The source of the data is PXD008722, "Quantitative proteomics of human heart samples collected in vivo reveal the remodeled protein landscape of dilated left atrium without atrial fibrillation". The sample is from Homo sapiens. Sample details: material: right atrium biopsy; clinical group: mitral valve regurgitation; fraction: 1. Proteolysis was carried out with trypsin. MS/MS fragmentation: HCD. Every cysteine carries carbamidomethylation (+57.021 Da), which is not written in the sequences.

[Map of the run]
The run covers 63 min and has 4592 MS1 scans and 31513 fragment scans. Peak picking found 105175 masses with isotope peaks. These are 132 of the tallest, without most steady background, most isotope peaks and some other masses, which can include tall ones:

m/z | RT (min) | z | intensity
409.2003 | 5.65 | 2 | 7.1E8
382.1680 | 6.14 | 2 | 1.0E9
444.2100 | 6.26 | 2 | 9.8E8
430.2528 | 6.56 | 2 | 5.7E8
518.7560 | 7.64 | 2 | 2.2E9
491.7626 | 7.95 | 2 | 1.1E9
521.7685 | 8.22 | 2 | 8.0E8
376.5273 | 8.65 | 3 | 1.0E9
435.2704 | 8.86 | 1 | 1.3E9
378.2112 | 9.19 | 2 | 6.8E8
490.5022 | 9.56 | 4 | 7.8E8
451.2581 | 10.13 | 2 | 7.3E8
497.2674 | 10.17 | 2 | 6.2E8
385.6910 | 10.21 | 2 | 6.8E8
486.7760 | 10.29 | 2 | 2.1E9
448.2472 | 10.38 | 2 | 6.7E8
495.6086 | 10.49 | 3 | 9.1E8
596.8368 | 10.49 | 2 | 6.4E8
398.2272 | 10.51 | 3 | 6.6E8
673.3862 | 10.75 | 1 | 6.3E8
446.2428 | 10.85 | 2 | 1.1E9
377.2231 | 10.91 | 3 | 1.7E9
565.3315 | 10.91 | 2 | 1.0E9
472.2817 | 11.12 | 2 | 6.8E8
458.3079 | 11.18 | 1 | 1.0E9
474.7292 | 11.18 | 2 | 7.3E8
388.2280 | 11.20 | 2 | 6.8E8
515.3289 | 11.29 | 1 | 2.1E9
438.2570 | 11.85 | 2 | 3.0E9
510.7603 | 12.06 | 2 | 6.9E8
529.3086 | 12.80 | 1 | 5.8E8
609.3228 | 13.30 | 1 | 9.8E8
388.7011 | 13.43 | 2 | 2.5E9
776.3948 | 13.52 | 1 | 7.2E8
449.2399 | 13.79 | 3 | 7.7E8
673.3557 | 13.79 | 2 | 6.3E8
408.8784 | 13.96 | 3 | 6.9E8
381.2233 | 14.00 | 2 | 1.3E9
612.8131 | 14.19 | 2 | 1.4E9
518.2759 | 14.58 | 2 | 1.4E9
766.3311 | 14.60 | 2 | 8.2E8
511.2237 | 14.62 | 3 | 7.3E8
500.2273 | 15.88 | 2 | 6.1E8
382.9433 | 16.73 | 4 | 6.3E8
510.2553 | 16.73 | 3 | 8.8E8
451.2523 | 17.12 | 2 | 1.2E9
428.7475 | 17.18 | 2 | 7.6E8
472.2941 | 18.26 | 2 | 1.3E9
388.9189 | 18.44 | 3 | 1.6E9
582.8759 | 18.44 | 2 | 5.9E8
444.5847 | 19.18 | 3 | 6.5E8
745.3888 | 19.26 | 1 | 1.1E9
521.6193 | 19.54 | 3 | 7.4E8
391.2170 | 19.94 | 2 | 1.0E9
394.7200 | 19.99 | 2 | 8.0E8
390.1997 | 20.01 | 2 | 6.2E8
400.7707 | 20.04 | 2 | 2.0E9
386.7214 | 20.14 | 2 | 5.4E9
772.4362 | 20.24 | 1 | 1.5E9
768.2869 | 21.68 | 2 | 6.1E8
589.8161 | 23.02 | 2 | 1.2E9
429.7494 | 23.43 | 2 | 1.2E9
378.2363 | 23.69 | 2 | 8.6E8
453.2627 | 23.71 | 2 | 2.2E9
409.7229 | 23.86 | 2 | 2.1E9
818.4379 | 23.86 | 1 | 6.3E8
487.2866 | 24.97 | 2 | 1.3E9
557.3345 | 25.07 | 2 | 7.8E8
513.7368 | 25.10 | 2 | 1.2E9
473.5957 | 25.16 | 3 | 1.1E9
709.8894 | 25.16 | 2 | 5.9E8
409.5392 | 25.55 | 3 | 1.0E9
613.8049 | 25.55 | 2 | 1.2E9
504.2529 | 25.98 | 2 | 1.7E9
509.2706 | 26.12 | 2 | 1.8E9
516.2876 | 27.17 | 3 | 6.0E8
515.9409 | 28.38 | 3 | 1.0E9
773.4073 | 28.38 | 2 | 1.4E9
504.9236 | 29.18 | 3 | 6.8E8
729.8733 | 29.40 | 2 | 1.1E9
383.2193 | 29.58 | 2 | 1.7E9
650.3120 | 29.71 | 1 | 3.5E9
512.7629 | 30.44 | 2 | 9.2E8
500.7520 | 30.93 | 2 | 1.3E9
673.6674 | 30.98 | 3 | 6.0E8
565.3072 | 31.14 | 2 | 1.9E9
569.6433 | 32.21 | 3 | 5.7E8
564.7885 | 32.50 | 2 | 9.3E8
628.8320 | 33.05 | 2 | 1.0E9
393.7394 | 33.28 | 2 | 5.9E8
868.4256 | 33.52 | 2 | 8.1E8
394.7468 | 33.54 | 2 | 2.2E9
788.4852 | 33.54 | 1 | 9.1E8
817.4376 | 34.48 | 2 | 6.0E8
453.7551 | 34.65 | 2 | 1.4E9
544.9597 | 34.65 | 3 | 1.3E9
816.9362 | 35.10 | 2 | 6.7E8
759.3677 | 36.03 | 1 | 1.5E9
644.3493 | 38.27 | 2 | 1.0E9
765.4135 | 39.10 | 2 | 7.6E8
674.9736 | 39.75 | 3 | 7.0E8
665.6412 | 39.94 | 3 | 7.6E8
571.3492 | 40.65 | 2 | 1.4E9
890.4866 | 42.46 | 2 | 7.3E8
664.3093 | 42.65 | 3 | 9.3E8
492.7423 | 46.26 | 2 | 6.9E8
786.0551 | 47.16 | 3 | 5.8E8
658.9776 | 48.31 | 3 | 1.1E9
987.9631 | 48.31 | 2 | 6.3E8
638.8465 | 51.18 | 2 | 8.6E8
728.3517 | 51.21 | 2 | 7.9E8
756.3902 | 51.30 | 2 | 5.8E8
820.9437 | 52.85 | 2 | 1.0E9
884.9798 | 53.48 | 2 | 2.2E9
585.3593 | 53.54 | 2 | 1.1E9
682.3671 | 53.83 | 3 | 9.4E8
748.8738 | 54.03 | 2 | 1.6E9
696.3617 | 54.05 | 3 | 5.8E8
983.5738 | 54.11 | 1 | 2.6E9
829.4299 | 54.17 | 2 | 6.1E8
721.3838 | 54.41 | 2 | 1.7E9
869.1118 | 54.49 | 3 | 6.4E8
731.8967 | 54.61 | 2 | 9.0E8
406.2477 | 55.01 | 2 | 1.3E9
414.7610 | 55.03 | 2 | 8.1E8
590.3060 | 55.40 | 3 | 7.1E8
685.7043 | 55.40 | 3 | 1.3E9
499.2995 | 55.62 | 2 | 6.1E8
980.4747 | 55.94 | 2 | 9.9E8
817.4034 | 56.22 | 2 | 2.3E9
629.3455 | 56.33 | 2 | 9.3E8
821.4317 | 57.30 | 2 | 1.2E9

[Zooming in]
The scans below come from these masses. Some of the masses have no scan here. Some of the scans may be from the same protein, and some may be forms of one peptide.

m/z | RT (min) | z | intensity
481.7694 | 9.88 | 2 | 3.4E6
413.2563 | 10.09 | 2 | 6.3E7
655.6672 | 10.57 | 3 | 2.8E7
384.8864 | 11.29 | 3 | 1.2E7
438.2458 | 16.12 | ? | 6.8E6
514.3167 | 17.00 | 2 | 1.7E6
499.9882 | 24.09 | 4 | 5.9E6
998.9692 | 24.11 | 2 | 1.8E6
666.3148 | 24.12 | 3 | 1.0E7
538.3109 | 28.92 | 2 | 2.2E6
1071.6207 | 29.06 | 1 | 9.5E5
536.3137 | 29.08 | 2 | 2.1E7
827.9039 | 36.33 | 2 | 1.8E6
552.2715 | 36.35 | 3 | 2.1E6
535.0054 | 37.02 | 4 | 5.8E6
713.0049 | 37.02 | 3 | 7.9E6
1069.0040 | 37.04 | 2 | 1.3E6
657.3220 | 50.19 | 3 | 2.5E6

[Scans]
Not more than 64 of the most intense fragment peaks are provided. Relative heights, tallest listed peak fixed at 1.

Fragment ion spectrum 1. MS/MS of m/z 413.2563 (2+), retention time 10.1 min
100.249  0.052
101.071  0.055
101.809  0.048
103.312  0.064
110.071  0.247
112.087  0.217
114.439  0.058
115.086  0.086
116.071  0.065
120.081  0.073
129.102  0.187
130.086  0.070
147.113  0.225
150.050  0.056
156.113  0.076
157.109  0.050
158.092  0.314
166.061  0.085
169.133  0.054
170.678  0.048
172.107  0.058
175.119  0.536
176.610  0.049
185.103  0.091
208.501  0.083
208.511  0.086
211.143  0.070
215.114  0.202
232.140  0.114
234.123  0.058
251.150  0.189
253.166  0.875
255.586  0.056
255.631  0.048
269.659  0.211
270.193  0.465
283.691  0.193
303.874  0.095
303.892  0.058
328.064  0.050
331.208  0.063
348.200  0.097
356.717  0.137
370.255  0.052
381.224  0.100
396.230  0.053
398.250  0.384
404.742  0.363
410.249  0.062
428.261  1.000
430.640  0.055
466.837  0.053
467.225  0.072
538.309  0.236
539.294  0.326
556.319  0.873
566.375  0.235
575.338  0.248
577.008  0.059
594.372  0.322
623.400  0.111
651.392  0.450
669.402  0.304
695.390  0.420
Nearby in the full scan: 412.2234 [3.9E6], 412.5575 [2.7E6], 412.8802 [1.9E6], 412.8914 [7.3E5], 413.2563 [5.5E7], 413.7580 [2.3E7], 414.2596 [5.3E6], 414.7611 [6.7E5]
Interpreted peaks: 428.26 [y4], 253.17 [b2-NH3], 556.32 [y5], 175.12 [y1], 270.19 [b2], 651.39 [b6], 695.39 [y6-NH3], 398.25 [b3], 404.74 [parent-NH3^2+], 539.29 [y5-NH3], 594.37 [b5], 158.09 [y1-NH3], 566.38 [a5], 112.09 [R-NH3 immonium], 215.11 [y2-NH3], 356.72 [y6^2+], 232.14 [y2], 623.40 [a6], 381.22 [b3-NH3], 348.20 [y6-NH3^2+], 331.21 [y3], 410.25 [y4-H2O], 101.07 [Q immonium], 370.26 [a3], 157.11 [y1-H2O]
Possible sequences:
  IRQPVGR (99%)

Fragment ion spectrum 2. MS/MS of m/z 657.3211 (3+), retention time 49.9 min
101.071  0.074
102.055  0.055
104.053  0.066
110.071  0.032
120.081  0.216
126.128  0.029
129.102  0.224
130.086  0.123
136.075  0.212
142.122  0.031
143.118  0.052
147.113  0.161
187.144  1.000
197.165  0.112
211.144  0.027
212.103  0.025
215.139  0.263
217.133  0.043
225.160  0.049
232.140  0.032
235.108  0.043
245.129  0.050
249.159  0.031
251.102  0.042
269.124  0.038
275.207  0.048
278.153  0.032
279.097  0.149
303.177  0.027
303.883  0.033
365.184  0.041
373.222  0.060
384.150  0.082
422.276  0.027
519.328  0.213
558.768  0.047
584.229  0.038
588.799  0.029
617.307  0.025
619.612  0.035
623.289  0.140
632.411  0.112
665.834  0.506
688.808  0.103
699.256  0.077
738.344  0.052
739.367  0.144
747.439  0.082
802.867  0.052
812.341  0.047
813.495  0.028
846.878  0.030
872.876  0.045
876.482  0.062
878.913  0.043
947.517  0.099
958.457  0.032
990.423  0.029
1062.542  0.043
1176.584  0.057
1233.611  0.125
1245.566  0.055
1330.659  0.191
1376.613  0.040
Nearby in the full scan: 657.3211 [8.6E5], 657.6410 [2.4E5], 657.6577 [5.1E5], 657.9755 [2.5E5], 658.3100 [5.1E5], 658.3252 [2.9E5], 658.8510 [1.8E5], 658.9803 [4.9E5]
Interpreted peaks: 187.14 [a2], 665.83 [y12^2+], 215.14 [b2], 129.10 [y1-H2O], 120.08 [F immonium], 519.33 [y4], 136.08 [Y immonium], 1330.66 [y12], 147.11 [y1], 279.10 [int. YD], 739.37 [y13^2+], 1233.61 [y11], 130.09 [y1-NH3], 632.41 [y5], 947.52 [y8], 384.15 [int. PGND], 747.44 [y6], 876.48 [y7], 373.22 [int. PFK], 1176.58 [y10], 102.06 [E immonium], 245.13 [int. FP], 275.21 [y2], 217.13 [int. FP-CO], 1062.54 [y9], 251.10 [int. YD-CO], 584.23 [int. PGNDAE], 269.12 [int. PGN], 588.80 [y10^2+], 211.14 [int. LP], 422.28 [y3], 617.31 [y11^2+]
Possible sequences:
  TLYDFPGNDAEDLPFKK (99%)

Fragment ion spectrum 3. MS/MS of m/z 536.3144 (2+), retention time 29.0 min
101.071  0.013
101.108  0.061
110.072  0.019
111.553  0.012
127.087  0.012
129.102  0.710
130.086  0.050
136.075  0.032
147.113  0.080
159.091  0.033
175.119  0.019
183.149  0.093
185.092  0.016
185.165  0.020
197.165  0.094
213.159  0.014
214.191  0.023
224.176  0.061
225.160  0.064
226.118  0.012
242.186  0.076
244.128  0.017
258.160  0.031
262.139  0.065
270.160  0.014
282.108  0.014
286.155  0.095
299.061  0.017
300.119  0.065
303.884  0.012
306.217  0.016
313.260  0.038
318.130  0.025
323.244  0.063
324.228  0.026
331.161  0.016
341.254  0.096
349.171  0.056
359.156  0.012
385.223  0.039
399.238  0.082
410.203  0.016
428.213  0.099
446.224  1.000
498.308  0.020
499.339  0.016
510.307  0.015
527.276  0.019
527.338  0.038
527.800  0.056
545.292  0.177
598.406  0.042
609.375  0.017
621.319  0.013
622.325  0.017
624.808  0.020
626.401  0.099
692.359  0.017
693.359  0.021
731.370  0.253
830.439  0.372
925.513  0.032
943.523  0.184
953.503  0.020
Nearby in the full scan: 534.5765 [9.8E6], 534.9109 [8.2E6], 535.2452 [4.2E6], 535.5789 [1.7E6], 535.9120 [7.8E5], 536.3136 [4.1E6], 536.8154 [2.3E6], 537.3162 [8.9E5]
Interpreted peaks: 446.22 [y4], 129.10 [y1-H2O], 830.44 [y7], 731.37 [y6], 943.52 [y8], 545.29 [y5], 428.21 [y4-H2O], 626.40 [b5], 341.25 [b3], 286.16 [int. VW], 399.24 [int. LVW], 147.11 [y1], 242.19 [b2], 300.12 [int. PSD], 262.14 [y2], 225.16 [b2-NH3], 323.24 [b3-H2O], 224.18 [b2-H2O], 101.11 [a1], 527.80 [parent-NH3^2+], 349.17 [y3], 130.09 [y1-NH3], 598.41 [a5], 385.22 [int. VWV], 313.26 [a3], 527.34 [b4], 159.09 [W immonium], 925.51 [b8], 258.16 [int. VW-CO], 324.23 [b3-NH3], 214.19 [a2], 185.17 [int. LV-CO], 498.31 [int. LVWV], 609.38 [b5-NH3], 244.13 [y2-H2O], 331.16 [y3-H2O], 499.34 [a4], 185.09 [int. PS], 510.31 [b4-NH3], 282.11 [int. PSD-H2O], 213.16 [int. LV]
Possible sequences:
  KLVWVPSDK (99%)

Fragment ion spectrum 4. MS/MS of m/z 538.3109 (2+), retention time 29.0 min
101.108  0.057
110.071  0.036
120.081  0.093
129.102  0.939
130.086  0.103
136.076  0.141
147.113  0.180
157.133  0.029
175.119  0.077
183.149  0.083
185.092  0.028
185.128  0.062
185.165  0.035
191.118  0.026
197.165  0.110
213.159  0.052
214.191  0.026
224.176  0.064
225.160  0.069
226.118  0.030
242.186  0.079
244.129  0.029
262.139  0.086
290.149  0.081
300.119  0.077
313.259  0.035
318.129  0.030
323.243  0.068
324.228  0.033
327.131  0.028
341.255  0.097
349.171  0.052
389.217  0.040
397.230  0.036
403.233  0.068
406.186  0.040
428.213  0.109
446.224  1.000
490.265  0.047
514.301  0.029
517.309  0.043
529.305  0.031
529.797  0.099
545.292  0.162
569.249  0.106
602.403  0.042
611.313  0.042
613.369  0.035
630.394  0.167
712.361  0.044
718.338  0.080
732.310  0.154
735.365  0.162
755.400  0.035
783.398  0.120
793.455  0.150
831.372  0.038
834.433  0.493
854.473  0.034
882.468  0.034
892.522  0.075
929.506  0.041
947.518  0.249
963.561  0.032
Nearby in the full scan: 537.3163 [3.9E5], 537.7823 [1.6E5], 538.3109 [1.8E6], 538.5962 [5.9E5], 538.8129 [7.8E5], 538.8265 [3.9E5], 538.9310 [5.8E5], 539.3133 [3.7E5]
Compared with scan 3, this peptide measures about 3.99 Da heavier. Shared peaks include that scan's b2, b3, y1, y2, y3, y4 and y5. Moved by the same mass: that scan's b5 to 630.39, b8 to 929.51, y6 to 735.37, y7 to 834.43, y8 to 947.52.
Interpreted peaks: 446.22 [y4], 129.10 [y1-H2O], 834.43 [y7], 947.52 [y8], 147.11 [y1], 630.39 [b5], 545.29 [y5], 735.37 [y6], 428.21 [y4-H2O], 130.09 [y1-NH3], 529.80 [parent-NH3^2+], 341.26 [b3], 262.14 [y2], 290.15 [int. VW[+3.9949]], 718.34 [y6-NH3], 242.19 [b2], 300.12 [int. PSD], 225.16 [b2-NH3], 323.24 [b3-H2O], 403.23 [int. LVW[+3.9949]], 224.18 [b2-H2O], 101.11 [a1], 349.17 [y3], 213.16 [int. LV], 602.40 [a5], 929.51 [b8], 389.22 [int. VW[+3.9949]V], 613.37 [b5-NH3], 185.17 [int. LV-CO], 313.26 [a3], 324.23 [b3-NH3], 529.31 [parent-H2O^2+], 514.30 [b4-NH3], 244.13 [y2-H2O], 185.09 [int. PS], 214.19 [a2]
Possible sequences:
  KLVW[+3.9949]VPSDK (90%)

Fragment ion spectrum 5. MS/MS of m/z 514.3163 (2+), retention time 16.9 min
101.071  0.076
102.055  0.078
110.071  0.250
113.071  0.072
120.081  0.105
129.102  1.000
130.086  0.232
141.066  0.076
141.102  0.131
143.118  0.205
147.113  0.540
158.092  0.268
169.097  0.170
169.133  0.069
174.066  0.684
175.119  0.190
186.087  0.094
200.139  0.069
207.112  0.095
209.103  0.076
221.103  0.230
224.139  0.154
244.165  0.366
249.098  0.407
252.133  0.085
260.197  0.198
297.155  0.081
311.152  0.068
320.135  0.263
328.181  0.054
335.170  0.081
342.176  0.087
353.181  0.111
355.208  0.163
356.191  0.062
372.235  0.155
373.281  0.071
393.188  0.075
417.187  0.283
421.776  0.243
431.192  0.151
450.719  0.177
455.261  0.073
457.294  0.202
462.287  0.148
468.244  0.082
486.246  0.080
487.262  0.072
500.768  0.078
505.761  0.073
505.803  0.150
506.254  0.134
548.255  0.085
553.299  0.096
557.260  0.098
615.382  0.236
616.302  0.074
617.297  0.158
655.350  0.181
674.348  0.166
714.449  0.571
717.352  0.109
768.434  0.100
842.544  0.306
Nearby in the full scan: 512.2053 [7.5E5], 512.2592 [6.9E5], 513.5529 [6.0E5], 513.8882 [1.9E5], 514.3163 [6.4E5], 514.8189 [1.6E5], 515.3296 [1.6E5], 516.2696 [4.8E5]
Interpreted peaks: 129.10 [y1-H2O], 714.45 [y6], 147.11 [y1], 842.54 [y7], 158.09 [a2], 421.78 [y7^2+], 615.38 [y5], 130.09 [y1-NH3], 457.29 [y8^2+], 260.20 [y2], 655.35 [b6], 505.80 [parent-NH3^2+], 768.43 [b7], 186.09 [b2], 342.18 [int. VNQ], 297.16 [b3-NH3], 101.07 [Q immonium], 455.26 [int. VNQL], 373.28 [y3], 356.19 [int. NQL], 328.18 [b6^2+]
Possible sequences:
  NAKVNQLLK (99%)

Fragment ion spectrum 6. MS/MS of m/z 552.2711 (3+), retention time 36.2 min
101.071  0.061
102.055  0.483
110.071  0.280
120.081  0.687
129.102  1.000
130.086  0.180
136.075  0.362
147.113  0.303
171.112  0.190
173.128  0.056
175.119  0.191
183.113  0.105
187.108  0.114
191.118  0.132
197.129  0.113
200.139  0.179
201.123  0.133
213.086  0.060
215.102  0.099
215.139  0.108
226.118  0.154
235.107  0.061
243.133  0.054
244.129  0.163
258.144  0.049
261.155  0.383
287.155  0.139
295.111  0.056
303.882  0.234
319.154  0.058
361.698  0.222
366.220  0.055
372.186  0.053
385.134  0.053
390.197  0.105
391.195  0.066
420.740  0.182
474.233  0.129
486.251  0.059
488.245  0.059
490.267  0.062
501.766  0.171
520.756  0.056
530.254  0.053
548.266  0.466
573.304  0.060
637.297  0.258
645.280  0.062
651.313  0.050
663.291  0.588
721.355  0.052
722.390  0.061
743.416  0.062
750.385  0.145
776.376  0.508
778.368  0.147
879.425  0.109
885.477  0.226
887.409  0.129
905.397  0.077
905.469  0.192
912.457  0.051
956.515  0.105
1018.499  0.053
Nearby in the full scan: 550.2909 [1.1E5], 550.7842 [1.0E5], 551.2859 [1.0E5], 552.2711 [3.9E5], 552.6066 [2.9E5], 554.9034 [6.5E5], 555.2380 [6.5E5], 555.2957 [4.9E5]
Interpreted peaks: 129.10 [y1-H2O], 120.08 [F immonium], 663.29 [y6], 776.38 [y7], 102.06 [E immonium], 548.27 [y5], 261.16 [y2], 147.11 [y1], 637.30 [b5], 130.09 [y1-NH3], 244.13 [y2-NH3], 778.37 [y13^2+], 750.39 [b6], 887.41 [y8-H2O], 187.11 [a2], 879.43 [b7], 215.14 [int. IE-CO], 390.20 [y3], 215.10 [b2], 391.20 [int. DKF], 645.28 [y6-H2O], 490.27 [b4], 722.39 [a6], 573.30 [b5-CH4SO], 488.25 [b8-NH3^2+], 319.15 [b5^2+], 295.11 [int. FM[+15.9949]], 243.13 [int. IE], 530.25 [y5-H2O], 372.19 [y3-H2O], 1018.50 [y9]
Possible sequences:
  VDKFM[+15.9949]IELDGTENK (99%)

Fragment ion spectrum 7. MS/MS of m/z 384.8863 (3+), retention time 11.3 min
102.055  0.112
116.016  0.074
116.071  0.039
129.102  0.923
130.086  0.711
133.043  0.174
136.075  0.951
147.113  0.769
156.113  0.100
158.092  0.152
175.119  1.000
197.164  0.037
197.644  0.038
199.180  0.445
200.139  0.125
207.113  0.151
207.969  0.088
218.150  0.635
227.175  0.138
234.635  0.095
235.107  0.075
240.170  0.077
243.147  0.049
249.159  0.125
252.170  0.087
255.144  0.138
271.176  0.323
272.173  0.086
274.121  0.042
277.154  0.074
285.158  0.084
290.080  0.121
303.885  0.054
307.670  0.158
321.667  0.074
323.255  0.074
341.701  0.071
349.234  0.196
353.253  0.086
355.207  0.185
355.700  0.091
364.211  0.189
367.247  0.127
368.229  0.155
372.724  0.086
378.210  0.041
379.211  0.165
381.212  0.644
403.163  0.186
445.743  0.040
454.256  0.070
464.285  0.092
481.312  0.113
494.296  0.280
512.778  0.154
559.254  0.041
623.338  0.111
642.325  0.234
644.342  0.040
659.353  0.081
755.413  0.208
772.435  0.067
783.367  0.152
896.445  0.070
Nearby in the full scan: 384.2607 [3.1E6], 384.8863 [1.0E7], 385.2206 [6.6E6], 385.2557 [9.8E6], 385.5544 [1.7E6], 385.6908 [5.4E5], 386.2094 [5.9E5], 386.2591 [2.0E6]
Interpreted peaks: 136.08 [Y immonium], 129.10 [b2^2+], 147.11 [y1], 130.09 [y1-NH3], 381.21 [y3], 218.15 [y2], 494.30 [y4], 642.33 [b5-NH3], 755.41 [b6-NH3], 403.16 [int. ICE], 133.04 [C(cam) immonium], 379.21 [parent-NH3^3+], 512.78 [y8^2+], 783.37 [y6], 207.11 [int. YA-CO], 249.16 [int. LY-CO], 200.14 [y2-H2O], 290.08 [int. CE], 102.06 [E immonium], 623.34 [y5], 353.25 [b3-NH3], 659.35 [b5], 240.17 [b2-NH3], 235.11 [int. YA], 321.67 [b5-NH3^2+], 277.15 [int. LY], 896.45 [y7], 772.44 [b6], 274.12 [int. IC], 378.21 [b6-NH3^2+]
Possible sequences:
  KKICELYAK (60%)
  KKLCELYAK (40%)
Mass alone cannot separate the I and L versions.

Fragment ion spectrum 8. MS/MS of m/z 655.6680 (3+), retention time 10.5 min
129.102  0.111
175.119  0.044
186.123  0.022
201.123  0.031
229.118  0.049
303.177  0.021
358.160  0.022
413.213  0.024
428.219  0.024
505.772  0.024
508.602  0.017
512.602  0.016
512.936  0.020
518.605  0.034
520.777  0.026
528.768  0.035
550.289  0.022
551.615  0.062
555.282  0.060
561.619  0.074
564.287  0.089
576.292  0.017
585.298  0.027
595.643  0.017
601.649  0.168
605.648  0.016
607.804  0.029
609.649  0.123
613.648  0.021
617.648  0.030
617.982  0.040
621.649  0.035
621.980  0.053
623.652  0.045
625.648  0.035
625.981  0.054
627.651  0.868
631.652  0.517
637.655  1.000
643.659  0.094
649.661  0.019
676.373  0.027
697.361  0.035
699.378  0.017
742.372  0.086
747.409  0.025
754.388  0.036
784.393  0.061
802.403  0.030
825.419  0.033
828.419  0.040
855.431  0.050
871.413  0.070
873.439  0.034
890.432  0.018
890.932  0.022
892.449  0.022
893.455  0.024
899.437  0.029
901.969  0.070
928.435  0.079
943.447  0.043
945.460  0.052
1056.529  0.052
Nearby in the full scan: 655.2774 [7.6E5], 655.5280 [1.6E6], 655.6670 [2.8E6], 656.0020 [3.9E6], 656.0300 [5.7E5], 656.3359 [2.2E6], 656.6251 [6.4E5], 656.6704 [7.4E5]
Interpreted peaks: none
Possible sequences: no peptide assigned

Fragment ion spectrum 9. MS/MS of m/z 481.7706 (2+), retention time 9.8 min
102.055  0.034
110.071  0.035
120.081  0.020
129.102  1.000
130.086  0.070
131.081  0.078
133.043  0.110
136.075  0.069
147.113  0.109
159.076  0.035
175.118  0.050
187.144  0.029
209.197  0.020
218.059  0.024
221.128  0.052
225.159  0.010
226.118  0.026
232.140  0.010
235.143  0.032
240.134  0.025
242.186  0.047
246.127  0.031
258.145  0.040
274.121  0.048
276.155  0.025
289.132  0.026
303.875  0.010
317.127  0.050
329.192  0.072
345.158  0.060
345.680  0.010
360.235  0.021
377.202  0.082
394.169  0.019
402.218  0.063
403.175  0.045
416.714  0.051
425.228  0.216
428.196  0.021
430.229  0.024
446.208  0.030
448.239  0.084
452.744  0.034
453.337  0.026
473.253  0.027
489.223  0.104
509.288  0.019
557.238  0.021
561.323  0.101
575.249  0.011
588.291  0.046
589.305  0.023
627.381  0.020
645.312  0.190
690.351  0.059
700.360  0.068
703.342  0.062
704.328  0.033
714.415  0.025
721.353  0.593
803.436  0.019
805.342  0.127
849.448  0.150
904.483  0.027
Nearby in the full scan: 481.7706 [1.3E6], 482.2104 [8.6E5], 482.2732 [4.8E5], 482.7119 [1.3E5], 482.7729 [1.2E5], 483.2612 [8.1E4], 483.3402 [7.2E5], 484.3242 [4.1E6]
Interpreted peaks: 129.10 [y1-H2O], 721.35 [y6], 425.23 [y7^2+], 849.45 [y7], 133.04 [C(cam) immonium], 147.11 [y1], 561.32 [y5], 448.24 [y4], 377.20 [y3], 130.09 [y1-NH3], 402.22 [b3], 703.34 [y6-H2O], 345.16 [int. CLA], 416.71 [y7-NH3^2+], 242.19 [b2], 258.15 [y2-H2O], 102.06 [E immonium], 704.33 [y6-NH3], 446.21 [int. CLAT], 473.25 [parent-NH3^2+], 276.16 [y2], 430.23 [y4-H2O], 225.16 [b2-NH3]
Possible sequences:
  IKCLATEK (99%)

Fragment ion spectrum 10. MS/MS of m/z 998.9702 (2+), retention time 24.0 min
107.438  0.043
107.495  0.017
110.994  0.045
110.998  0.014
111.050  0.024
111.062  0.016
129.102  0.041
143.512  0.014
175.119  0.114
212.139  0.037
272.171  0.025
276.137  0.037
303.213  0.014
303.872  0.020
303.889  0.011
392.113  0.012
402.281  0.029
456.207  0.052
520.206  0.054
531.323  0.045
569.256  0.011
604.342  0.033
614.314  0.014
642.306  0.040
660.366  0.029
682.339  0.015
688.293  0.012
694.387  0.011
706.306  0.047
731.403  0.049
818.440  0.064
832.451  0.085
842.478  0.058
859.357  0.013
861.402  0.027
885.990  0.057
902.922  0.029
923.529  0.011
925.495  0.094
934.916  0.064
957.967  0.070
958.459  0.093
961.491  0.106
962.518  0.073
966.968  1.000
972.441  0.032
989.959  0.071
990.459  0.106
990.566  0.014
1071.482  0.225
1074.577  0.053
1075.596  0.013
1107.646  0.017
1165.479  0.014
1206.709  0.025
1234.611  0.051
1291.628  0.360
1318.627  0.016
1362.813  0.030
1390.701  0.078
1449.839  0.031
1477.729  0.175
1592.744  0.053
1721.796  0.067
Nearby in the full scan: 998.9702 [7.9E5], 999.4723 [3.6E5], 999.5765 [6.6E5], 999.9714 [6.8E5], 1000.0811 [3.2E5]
Interpreted peaks: 966.97 [parent-CH4SO^2+], 1291.63 [y11], 1477.73 [y13], 175.12 [y1], 990.46 [parent-NH3^2+], 961.49 [y8], 832.45 [y7], 1390.70 [y12], 989.96 [parent-H2O^2+], 1721.80 [y15], 934.92 [y16^2+], 520.21 [b4], 1074.58 [y9], 1592.74 [y14], 456.21 [b4-CH4SO], 1234.61 [y10], 731.40 [y6], 706.31 [b6], 531.32 [y4], 642.31 [b6-CH4SO], 212.14 [b2-CH4SO], 276.14 [b2], 972.44 [b9-CH4SO], 660.37 [y5], 402.28 [y3], 902.92 [y16-CH4SO^2+], 861.40 [y15^2+], 303.21 [y2], 1165.48 [b10], 859.36 [b8-CH4SO], 688.29 [b6-H2O], 392.11 [int. M[+15.9949]ED]
Possible sequences:
  KM[+15.9949]EDSVGCLETAEEVKR (99%)

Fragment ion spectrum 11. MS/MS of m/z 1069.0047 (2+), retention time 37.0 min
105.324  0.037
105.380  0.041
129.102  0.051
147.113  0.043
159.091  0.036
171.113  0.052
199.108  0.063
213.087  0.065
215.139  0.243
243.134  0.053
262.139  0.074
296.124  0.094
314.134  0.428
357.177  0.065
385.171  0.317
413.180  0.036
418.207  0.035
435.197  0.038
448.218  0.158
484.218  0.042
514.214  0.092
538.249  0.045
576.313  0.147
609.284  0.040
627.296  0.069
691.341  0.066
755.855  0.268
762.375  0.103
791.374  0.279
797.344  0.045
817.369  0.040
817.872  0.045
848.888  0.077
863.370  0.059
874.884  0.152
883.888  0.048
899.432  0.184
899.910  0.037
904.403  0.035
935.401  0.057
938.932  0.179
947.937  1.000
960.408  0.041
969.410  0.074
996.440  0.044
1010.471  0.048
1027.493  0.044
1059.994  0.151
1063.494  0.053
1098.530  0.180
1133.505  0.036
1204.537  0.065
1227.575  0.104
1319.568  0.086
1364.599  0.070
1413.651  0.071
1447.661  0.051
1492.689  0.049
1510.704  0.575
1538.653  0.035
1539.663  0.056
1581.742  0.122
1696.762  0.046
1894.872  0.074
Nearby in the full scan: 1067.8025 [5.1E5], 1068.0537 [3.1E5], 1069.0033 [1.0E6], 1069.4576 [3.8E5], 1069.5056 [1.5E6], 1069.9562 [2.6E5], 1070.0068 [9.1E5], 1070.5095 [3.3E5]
Interpreted peaks: 947.94 [y16^2+], 1510.70 [y12], 314.13 [int. PTD], 385.17 [int. PTDA], 791.37 [y13^2+], 755.86 [y12^2+], 215.14 [a2], 899.43 [y7], 1098.53 [y9], 938.93 [y16-H2O^2+], 448.22 [y3], 1059.99 [parent-H2O^2+], 576.31 [y4], 1581.74 [y13], 1227.58 [y10], 762.38 [y6], 296.12 [int. PTD-H2O], 848.89 [y14^2+], 262.14 [y2], 1894.87 [y16], 1413.65 [y11], 627.30 [b6], 691.34 [y5], 199.11 [int. PT], 243.13 [b2], 171.11 [int. PT-CO], 129.10 [y1-H2O], 1492.69 [y12-H2O], 1010.47 [y8-NH3], 1696.76 [y14], 538.25 [b5-H2O], 1027.49 [y8], 147.11 [y1], 484.22 [int. APWE], 609.28 [b6-H2O], 413.18 [int. PWE], 159.09 [W immonium]
Possible sequences:
  EIPTDAPWEAQHADKWDK (99%)

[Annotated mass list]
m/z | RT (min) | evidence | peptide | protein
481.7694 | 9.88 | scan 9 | IKCLATEK | USP5
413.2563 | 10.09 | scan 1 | IRQPVGR | MAOA
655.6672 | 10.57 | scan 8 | not assigned | -
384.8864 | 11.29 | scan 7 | KKICELYAK (I or L uncertain) | MAOA (or a close relative)
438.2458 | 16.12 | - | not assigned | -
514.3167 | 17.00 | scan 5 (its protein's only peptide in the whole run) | NAKVNQLLK | PAFAH1B2 (rests on one peptide)
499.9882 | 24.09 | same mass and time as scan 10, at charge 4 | KM[+15.9949]EDSVGCLETAEEVKR | MYH9
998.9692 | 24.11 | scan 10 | KM[+15.9949]EDSVGCLETAEEVKR | MYH9
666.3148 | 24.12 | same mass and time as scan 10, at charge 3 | KM[+15.9949]EDSVGCLETAEEVKR | MYH9
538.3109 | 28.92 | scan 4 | KLVW[+3.9949]VPSDK | MYH9
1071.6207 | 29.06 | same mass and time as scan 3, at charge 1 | KLVWVPSDK | MYH9
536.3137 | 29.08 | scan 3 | KLVWVPSDK | MYH9
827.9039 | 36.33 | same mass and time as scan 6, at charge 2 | VDKFM[+15.9949]IELDGTENK | ENO3
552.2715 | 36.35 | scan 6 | VDKFM[+15.9949]IELDGTENK | ENO3
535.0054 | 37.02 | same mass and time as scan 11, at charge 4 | EIPTDAPWEAQHADKWDK | MAOA
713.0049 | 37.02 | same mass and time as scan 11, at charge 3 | EIPTDAPWEAQHADKWDK | MAOA
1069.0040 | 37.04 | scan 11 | EIPTDAPWEAQHADKWDK | MAOA
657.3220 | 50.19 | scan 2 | TLYDFPGNDAEDLPFKK | CRKL

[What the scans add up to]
- Scans 1, 7 and 11: 3 peptides of Amine oxidase [flavin-containing] A (MAOA, P21397). These scans cover residues 137-154, 371-379 and 423-429 of its 527 residues. 1 of the peptides could also come from a close relative.
- Scans 3, 4 and 10: 2 peptides of Myosin-9 (MYH9, P35579). These scans cover residues 30-38 and 1372-1388 of its 1960 residues.